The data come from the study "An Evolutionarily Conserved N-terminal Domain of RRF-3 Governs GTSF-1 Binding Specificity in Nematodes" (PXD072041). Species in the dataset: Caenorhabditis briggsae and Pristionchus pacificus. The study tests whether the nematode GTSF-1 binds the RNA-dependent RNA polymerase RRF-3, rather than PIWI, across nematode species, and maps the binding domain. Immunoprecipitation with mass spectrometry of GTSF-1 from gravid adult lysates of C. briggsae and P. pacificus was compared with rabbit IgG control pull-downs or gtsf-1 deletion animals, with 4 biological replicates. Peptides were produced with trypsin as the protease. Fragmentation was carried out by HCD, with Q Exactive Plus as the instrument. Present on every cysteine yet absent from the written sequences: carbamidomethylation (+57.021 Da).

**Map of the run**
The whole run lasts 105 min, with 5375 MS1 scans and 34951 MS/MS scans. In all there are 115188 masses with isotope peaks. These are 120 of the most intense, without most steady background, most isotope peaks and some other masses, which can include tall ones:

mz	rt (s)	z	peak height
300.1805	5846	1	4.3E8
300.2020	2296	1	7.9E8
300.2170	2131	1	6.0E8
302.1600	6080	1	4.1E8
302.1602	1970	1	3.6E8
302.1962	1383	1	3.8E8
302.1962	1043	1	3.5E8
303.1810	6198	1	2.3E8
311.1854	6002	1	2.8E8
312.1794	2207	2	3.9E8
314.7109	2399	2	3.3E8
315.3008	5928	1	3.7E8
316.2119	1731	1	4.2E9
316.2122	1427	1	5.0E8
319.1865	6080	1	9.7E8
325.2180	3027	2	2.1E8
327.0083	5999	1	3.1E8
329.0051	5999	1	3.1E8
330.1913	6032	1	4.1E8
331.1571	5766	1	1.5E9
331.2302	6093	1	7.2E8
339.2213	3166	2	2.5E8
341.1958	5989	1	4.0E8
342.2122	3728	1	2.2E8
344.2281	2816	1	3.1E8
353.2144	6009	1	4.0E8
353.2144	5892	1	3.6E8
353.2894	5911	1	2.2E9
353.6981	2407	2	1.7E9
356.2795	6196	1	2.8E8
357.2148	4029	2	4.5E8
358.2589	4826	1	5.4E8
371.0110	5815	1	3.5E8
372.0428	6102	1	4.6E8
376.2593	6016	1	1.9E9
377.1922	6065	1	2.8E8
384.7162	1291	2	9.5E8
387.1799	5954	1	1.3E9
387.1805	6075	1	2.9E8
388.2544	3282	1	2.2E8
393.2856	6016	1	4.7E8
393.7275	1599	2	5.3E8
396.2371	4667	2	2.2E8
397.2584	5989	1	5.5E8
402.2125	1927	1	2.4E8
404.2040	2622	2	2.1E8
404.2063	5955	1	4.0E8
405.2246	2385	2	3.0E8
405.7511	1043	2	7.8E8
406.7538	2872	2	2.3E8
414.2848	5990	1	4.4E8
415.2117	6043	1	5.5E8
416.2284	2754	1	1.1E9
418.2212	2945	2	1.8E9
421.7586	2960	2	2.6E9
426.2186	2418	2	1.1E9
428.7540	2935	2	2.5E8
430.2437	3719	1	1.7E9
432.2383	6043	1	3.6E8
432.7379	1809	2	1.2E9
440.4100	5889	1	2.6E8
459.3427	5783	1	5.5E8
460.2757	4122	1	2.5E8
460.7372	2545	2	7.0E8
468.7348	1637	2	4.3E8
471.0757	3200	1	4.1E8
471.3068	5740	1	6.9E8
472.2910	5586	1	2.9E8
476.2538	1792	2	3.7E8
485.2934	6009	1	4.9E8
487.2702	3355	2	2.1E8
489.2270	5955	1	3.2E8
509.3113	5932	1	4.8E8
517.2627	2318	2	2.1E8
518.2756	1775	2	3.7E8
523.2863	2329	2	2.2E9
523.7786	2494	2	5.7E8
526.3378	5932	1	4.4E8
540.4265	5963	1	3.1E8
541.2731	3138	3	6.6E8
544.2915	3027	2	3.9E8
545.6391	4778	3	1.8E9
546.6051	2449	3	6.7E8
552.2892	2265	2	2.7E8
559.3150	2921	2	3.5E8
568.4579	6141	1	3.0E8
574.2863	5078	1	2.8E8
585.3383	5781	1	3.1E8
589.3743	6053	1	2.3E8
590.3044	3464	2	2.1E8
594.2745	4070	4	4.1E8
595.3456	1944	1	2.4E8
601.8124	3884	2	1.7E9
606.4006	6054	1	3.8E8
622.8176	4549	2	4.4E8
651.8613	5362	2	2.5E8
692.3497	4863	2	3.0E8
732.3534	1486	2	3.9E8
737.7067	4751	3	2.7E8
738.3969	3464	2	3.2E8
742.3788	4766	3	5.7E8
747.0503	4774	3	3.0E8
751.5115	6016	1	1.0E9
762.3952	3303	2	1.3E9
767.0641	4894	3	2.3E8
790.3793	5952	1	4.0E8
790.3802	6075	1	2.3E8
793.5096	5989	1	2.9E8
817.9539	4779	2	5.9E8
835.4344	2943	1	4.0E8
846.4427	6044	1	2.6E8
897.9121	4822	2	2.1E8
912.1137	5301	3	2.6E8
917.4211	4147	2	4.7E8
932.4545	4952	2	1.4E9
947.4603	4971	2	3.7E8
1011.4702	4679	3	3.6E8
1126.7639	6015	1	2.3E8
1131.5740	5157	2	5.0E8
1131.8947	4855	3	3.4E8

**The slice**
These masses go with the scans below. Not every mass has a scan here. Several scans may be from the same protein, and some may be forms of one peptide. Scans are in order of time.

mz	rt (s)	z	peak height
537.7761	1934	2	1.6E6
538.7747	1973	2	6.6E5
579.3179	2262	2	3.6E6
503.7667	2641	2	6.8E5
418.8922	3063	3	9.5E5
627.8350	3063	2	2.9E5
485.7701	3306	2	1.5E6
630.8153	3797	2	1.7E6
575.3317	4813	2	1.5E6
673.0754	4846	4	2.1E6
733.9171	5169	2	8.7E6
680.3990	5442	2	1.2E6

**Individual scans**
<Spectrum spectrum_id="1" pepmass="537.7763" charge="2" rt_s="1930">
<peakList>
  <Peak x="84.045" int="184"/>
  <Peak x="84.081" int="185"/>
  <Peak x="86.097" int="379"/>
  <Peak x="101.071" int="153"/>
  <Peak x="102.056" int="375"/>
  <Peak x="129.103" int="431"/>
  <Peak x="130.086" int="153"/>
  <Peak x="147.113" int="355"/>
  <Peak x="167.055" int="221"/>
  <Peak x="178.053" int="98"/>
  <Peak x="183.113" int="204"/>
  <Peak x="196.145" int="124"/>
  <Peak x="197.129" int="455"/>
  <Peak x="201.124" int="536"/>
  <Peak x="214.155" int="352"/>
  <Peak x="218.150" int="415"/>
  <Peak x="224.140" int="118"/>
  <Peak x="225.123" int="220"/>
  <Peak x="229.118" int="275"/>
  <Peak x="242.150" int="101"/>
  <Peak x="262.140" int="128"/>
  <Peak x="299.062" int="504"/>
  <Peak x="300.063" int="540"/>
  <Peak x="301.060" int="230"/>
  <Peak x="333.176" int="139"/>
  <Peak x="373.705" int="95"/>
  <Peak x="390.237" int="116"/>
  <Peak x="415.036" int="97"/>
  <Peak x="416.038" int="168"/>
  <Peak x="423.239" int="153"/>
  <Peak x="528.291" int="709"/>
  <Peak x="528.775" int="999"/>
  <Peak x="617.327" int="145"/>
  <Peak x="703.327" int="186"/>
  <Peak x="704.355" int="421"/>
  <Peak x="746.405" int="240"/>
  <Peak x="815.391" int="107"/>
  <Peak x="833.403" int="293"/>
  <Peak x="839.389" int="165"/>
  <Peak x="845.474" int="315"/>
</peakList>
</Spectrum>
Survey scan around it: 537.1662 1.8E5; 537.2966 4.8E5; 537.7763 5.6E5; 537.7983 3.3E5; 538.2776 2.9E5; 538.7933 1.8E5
Fragment ions: y1 147.113; y2 218.150; y3 333.176; y6 617.327; y7 704.355; y8 833.403; b2 242.150; y1-H2O 129.103; y1-NH3 130.086; y2-NH3 201.124; y8-H2O 815.391; b2-H2O 224.140; b2-NH3 225.123; b8-H2O 839.389; a1 101.071; a2 214.155; precursor-H2O++ 528.775; internal-LD 229.118; E-H2O immonium 84.045; K-NH3 immonium 84.081; L/I immonium 86.097; E immonium 102.056
What it could be:
* QLESGNLDAK, probability 99%
From: Cap-specific mRNA (nucleoside-2'-O-)-methyltransferase 2 (WBGene00118197, A0A2A6BF34, Pristionchus pacificus)

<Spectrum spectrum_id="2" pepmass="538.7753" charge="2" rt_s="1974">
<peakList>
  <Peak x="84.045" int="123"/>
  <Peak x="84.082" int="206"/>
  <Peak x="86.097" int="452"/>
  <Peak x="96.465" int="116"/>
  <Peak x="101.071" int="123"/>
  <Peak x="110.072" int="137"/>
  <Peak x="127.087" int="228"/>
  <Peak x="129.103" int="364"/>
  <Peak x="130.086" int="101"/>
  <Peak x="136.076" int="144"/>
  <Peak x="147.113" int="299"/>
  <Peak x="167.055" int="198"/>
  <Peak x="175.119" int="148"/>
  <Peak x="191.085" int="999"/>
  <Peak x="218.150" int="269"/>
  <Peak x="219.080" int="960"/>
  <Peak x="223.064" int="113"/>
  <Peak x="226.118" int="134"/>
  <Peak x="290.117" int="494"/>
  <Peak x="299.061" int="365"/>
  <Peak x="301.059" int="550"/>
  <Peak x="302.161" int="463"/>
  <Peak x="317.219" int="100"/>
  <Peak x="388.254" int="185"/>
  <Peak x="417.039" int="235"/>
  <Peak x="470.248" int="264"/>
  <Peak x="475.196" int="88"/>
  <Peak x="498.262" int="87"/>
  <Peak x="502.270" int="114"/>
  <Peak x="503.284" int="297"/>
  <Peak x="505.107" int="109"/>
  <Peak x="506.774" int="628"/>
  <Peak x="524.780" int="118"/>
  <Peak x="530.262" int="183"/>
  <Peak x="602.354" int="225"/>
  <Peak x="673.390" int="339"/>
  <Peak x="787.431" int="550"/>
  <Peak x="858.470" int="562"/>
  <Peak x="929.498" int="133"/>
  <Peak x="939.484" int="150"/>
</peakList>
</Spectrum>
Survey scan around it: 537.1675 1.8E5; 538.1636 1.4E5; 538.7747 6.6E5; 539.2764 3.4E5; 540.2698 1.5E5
Fragment ions: y1 147.113; y2 218.150; y3 317.219; y4 388.254; y5 503.284; y6 602.354; y7 673.390; y8 787.431; y9 858.470; y10 929.498; b2 219.080; b3 290.117; b5 475.196; y1-H2O 129.103; y1-NH3 130.086; b3-CH4SO 226.118; a2 191.085; precursor-CH4SO++ 506.774; precursor-NH3++ 530.262; K-NH3 immonium 84.082
What it could be:
* M[Oxidation]AANAVDAVAK, probability 99%
From: Cap-specific mRNA (nucleoside-2'-O-)-methyltransferase 2 (WBGene00118197, A0A2A6BF34, Pristionchus pacificus)

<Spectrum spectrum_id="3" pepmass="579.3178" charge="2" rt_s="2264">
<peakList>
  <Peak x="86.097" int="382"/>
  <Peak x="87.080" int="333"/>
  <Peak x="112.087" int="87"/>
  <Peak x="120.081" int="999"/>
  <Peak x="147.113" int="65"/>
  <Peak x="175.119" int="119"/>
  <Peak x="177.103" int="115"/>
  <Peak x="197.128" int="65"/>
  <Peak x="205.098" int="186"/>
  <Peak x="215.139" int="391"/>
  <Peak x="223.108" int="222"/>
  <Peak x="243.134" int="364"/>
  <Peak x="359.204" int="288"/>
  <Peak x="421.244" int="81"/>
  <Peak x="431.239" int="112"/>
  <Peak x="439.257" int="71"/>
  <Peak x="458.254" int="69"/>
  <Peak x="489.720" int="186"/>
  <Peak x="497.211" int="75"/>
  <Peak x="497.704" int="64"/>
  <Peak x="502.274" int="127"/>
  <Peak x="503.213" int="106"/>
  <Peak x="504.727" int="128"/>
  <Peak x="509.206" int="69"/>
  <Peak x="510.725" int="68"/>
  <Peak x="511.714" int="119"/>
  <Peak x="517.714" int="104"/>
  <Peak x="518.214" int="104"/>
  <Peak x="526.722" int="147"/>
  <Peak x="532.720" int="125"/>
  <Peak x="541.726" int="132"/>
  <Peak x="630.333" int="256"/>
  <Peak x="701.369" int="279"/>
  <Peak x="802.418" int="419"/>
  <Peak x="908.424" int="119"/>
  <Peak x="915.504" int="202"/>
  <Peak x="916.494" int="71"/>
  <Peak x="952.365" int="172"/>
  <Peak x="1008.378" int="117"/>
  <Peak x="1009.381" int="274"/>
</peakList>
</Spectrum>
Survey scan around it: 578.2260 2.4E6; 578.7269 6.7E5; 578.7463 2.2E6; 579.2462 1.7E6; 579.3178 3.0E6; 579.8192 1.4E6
Fragment ions: y1 175.119; y4 431.239; y5 502.274; y6 630.333; y7 701.369; y8 802.418; y9 915.504; y9++ 458.254; b2 243.134; b4-H2O 439.257; a2 215.139; L/I immonium 86.097; R-NH3 immonium 112.087
What it could be:
* EIITAQAGQAR, probability 99%
From: Cap-specific mRNA (nucleoside-2'-O-)-methyltransferase 2 (WBGene00118197, A0A2A6BF34, Pristionchus pacificus)

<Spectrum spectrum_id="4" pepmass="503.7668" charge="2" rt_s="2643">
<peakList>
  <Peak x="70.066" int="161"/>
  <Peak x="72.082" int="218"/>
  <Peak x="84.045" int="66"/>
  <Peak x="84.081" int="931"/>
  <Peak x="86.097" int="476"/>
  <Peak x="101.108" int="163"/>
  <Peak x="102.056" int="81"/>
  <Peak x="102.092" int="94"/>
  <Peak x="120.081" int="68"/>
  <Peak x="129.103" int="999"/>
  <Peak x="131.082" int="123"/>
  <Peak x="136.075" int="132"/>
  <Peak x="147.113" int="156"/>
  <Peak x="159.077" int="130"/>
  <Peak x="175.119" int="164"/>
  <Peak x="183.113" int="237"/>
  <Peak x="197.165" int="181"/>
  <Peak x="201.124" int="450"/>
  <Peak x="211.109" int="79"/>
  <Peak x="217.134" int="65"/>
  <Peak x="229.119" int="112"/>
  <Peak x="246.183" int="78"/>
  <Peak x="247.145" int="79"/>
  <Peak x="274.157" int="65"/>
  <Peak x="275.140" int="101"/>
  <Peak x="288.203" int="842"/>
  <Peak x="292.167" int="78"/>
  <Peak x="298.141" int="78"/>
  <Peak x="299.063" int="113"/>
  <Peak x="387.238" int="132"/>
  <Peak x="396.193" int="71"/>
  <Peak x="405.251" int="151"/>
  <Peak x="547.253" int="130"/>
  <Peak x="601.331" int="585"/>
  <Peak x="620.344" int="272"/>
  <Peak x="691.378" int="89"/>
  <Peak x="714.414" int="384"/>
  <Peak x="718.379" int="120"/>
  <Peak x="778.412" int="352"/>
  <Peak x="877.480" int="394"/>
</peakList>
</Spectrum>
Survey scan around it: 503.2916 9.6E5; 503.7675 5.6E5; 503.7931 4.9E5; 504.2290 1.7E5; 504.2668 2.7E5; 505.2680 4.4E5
Fragment ions: y1 147.113; y2 246.183; y6 620.344; y7 691.378; y8 778.412; y9 877.480; b2 229.119; y1-H2O 129.103; b2-H2O 211.109; b3-H2O 298.141; a1 102.056; a2 201.124; V immonium 72.082; E-H2O immonium 84.045; K-NH3 immonium 84.081; K immonium 101.108
What it could be:
* EVSASMGVVK, probability 99%
From: Cap-specific mRNA (nucleoside-2'-O-)-methyltransferase 2 (WBGene00118197, A0A2A6BF34, Pristionchus pacificus)

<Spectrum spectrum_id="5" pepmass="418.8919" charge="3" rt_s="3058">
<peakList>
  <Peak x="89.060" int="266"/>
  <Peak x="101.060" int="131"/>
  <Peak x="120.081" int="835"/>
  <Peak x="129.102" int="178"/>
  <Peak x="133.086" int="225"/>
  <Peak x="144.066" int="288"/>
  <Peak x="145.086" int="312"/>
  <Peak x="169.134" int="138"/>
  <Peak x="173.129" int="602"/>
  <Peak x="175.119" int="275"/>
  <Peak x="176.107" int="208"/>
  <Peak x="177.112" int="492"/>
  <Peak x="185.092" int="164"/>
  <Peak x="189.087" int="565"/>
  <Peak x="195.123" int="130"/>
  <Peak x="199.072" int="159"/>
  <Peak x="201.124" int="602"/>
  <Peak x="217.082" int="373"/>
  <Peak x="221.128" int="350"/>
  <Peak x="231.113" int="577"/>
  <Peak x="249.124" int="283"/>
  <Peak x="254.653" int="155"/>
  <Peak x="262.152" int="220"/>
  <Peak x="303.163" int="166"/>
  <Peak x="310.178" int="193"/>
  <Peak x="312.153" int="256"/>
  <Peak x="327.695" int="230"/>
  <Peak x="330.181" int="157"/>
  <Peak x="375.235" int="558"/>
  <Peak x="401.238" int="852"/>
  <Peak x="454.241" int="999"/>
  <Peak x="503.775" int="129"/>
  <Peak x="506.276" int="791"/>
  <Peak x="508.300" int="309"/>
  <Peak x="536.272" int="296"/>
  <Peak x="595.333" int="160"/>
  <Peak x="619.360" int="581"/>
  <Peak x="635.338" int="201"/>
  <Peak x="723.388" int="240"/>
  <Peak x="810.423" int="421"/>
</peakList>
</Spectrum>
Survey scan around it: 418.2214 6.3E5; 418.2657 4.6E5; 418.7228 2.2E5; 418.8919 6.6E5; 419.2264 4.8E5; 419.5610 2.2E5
Fragment ions: y1 175.119; y4 508.300; y4++ 254.653; y5 595.333; y7 723.388; y8 810.423; y9++ 454.241; y9+++ 303.163; y10++ 503.775; b2 249.124; b2-H2O 231.113; b3-H2O 330.181; a2 221.128; F immonium 120.081
What it could be:
* FTVPSGASPVHR, probability 99%
From: Cap-specific mRNA (nucleoside-2'-O-)-methyltransferase 2 (WBGene00118197, A0A2A6BF34, Pristionchus pacificus)

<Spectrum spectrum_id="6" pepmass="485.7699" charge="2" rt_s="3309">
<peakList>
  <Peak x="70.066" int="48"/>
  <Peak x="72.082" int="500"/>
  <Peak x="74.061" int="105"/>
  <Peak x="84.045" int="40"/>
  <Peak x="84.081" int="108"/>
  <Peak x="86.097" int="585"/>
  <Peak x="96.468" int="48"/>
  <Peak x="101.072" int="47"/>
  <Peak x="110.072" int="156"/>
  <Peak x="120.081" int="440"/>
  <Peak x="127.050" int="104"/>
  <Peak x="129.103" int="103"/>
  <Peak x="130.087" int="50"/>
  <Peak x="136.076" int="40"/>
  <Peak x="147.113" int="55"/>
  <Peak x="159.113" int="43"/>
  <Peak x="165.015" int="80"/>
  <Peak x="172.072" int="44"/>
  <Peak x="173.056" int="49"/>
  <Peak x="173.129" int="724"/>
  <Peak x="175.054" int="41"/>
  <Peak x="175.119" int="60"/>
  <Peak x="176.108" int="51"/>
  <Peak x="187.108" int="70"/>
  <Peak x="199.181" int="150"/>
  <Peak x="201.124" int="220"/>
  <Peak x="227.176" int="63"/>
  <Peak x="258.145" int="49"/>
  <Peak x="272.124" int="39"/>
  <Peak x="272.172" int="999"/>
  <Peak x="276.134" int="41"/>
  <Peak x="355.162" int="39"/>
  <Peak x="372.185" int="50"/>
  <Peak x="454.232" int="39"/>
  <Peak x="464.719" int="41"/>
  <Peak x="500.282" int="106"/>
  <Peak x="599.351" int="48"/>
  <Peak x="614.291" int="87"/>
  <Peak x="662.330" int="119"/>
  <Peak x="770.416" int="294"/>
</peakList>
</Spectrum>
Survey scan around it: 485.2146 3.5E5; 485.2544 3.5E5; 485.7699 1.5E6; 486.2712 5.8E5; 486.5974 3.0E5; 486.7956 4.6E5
Fragment ions: y1 175.119; y2 272.172; y4 500.282; y5 599.351; y7 770.416; b2 201.124; b3 258.145; b4 372.185; b4-NH3 355.162; b5-NH3 454.232; a2 173.129; internal-GN 172.072; P immonium 70.066; V immonium 72.082; L/I immonium 86.097
What it could be:
* SLGNVIDPR, probability 99%
From: Cap-specific mRNA (nucleoside-2'-O-)-methyltransferase 2 (WBGene00118197, A0A2A6BF34, Pristionchus pacificus)

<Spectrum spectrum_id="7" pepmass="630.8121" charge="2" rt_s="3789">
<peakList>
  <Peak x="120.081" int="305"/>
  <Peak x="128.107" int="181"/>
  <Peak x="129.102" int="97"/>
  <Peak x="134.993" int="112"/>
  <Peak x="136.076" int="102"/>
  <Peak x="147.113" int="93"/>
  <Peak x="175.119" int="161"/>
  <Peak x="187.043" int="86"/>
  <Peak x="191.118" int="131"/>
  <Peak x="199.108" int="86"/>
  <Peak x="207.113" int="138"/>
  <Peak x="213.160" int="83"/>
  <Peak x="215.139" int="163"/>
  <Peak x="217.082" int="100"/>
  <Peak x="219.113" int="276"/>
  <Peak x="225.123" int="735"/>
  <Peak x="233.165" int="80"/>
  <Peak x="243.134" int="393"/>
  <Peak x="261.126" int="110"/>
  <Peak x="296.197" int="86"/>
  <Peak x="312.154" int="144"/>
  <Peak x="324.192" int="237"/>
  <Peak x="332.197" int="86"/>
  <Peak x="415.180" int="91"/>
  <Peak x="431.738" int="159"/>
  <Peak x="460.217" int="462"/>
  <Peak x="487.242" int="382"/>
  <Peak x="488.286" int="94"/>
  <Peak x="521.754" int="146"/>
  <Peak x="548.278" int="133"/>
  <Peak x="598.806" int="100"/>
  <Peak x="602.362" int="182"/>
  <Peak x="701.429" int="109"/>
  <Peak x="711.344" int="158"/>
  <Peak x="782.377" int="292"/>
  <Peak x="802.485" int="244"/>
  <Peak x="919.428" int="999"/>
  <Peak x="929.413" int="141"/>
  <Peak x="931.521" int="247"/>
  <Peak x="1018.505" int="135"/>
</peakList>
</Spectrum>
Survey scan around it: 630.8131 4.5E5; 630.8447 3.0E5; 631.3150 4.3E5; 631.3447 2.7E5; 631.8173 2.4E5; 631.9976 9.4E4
Fragment ions: y1 175.119; y5 548.278; y6 711.344; y7 782.377; y8 929.413; y9++ 521.754; b2 219.113; b3 332.197; a2 191.118; precursor-CH4SO++ 598.806; F immonium 120.081; Y immonium 136.076
What it could be:
* FALM[Oxidation]AYTSQGR, probability 90%
From: Cap-specific mRNA (nucleoside-2'-O-)-methyltransferase 2 (WBGene00118197, A0A2A6BF34, Pristionchus pacificus)

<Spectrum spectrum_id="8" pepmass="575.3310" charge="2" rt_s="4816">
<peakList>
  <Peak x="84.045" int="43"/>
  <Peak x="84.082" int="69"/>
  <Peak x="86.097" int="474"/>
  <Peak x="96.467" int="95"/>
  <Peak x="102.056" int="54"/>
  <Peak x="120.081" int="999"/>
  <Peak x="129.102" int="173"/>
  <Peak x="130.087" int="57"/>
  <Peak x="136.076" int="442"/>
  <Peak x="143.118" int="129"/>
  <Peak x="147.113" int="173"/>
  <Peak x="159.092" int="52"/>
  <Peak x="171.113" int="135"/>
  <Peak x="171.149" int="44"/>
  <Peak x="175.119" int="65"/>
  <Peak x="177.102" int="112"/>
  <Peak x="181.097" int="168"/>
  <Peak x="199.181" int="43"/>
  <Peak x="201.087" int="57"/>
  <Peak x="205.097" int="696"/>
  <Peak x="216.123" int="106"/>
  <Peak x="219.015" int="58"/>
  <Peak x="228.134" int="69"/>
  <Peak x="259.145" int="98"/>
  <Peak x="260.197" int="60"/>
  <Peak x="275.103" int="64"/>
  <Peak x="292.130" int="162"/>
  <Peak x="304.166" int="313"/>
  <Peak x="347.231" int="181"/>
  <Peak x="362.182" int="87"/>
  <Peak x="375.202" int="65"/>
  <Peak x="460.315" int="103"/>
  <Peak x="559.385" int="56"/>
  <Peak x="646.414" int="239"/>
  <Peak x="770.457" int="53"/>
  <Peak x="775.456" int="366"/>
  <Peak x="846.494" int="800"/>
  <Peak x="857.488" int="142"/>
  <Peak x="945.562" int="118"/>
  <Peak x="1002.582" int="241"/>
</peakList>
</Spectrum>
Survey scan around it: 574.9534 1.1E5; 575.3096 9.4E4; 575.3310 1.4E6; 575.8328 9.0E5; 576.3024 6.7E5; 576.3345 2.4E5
Fragment ions: y1 147.113; y2 260.197; y3 347.231; y4 460.315; y5 559.385; y6 646.414; y7 775.456; y8 846.494; y9 945.562; y10 1002.582; b2 205.097; b3 304.166; b4 375.202; y1-H2O 129.102; y1-NH3 130.087; a2 177.102; internal-VA-CO 143.118; internal-VA 171.113; internal-AE 201.087; internal-GVA 228.134; E-H2O immonium 84.045; K-NH3 immonium 84.082; L/I immonium 86.097; E immonium 102.056; F immonium 120.081
What it could be:
* FGVAESVISLK, probability 99%
From: Cap-specific mRNA (nucleoside-2'-O-)-methyltransferase 2 (WBGene00118197, A0A2A6BF34, Pristionchus pacificus)

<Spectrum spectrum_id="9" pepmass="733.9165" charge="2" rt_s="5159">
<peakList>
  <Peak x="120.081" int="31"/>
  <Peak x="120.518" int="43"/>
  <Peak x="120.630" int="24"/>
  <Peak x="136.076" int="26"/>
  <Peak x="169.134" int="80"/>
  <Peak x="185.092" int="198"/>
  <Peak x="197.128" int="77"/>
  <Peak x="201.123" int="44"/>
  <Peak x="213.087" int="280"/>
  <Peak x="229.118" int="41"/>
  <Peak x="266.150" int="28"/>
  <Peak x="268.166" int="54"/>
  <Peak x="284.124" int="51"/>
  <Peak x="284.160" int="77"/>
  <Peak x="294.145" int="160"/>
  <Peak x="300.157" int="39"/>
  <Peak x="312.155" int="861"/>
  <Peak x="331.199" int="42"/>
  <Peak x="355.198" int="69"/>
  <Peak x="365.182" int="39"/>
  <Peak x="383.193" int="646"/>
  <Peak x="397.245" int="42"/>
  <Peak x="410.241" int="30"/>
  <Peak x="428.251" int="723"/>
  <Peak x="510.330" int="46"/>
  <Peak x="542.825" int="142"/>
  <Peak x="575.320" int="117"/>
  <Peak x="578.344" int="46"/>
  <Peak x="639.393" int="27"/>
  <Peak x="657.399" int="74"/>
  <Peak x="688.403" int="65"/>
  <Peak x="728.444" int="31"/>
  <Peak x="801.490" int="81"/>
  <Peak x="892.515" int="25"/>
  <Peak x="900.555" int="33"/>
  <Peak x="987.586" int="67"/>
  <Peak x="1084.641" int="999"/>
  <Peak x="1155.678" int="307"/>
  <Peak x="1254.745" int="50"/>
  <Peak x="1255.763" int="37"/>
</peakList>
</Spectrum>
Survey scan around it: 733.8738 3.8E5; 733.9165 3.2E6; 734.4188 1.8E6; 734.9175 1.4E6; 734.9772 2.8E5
Fragment ions: y7 900.555; y8 987.586; y9 1084.641; y9++ 542.825; y10 1155.678; y10++ 578.344; b3 312.155; b4 383.193; b3-H2O 294.145; b4-H2O 365.182; a3 284.160; a4 355.198; internal-PS 185.092; internal-VT 201.123
What it could be:
* [Gln->pyro-Glu]-QVTAPSLTELLRR, probability 25%
* anything else, probability 75%
From: glucuronosyltransferase (WBGene00101083, A0A2A6BHJ6, Pristionchus pacificus), if the peptide is right

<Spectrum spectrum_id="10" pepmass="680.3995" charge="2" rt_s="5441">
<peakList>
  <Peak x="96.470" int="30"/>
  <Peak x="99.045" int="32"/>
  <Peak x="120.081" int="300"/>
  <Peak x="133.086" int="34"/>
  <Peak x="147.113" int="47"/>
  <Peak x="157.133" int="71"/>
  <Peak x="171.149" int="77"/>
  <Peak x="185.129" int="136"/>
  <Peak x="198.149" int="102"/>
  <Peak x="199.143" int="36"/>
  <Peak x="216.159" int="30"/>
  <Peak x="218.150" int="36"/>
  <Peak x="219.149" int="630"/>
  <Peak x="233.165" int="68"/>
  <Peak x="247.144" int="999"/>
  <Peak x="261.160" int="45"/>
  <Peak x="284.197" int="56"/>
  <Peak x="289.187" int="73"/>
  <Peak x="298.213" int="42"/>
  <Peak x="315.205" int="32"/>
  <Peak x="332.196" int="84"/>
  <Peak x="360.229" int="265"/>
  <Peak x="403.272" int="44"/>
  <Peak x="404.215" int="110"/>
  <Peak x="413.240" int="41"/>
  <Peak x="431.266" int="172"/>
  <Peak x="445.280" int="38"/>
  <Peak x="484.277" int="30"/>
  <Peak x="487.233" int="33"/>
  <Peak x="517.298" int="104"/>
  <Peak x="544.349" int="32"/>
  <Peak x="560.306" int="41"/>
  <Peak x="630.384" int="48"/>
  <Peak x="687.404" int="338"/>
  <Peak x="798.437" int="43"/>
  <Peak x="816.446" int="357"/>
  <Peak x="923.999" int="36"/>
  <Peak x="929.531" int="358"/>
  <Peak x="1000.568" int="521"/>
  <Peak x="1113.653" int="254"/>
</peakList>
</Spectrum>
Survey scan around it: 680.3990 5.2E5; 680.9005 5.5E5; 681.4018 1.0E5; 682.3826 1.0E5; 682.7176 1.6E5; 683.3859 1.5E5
Fragment ions: y1 147.113; y2 218.150; y3 289.187; y4 404.215; y5 517.298; y6 630.384; y7 687.404; y8 816.446; y9 929.531; y10 1000.568; y11 1113.653; b2 247.144; b3 360.229; b4 431.266; b5 544.349; y8-H2O 798.437; a2 219.149; a4 403.272; internal-IA-CO 157.133; internal-IA 185.129; internal-FI-CO 233.165; internal-FI 261.160; internal-GII 284.197; internal-IAL 298.213; internal-FIA 332.196; internal-LEGI 413.240; internal-FIAL 445.280; F immonium 120.081
What it could be:
* VFIALEGIIDAAK, probability 99%
From: Cap-specific mRNA (nucleoside-2'-O-)-methyltransferase 2 (WBGene00118197, A0A2A6BF34, Pristionchus pacificus)

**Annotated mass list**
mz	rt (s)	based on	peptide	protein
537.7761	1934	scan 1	QLESGNLDAK	Cap-specific mRNA (nucleoside-2'-O-)-methyltransferase 2 (A0A2A6BF34)
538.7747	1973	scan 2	M[Oxidation]AANAVDAVAK	Cap-specific mRNA (nucleoside-2'-O-)-methyltransferase 2 (A0A2A6BF34)
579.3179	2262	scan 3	EIITAQAGQAR	Cap-specific mRNA (nucleoside-2'-O-)-methyltransferase 2 (A0A2A6BF34)
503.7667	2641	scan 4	EVSASMGVVK	Cap-specific mRNA (nucleoside-2'-O-)-methyltransferase 2 (A0A2A6BF34)
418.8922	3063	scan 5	FTVPSGASPVHR	Cap-specific mRNA (nucleoside-2'-O-)-methyltransferase 2 (A0A2A6BF34)
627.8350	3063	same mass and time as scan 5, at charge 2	FTVPSGASPVHR	Cap-specific mRNA (nucleoside-2'-O-)-methyltransferase 2 (A0A2A6BF34)
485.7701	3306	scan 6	SLGNVIDPR	Cap-specific mRNA (nucleoside-2'-O-)-methyltransferase 2 (A0A2A6BF34)
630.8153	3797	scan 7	FALM[Oxidation]AYTSQGR	Cap-specific mRNA (nucleoside-2'-O-)-methyltransferase 2 (A0A2A6BF34)
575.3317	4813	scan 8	FGVAESVISLK	Cap-specific mRNA (nucleoside-2'-O-)-methyltransferase 2 (A0A2A6BF34)
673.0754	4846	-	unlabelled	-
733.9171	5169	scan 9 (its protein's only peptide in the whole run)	[Gln->pyro-Glu]-QVTAPSLTELLRR (only a guess)	glucuronosyltransferase (A0A2A6BHJ6), if the peptide is right (rests on one peptide)
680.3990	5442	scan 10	VFIALEGIIDAAK	Cap-specific mRNA (nucleoside-2'-O-)-methyltransferase 2 (A0A2A6BF34)

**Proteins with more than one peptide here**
- Scans 1, 2, 3, 4, 5, 6, 7, 8 and 10: 9 peptides of Cap-specific mRNA (nucleoside-2'-O-)-methyltransferase 2 (WBGene00118197, A0A2A6BF34, Pristionchus pacificus). These scans cover residues 467-477, 554-564, 649-657, 671-691, 707-717, 757-768, 890-899 and 973-985 of its 1699 residues.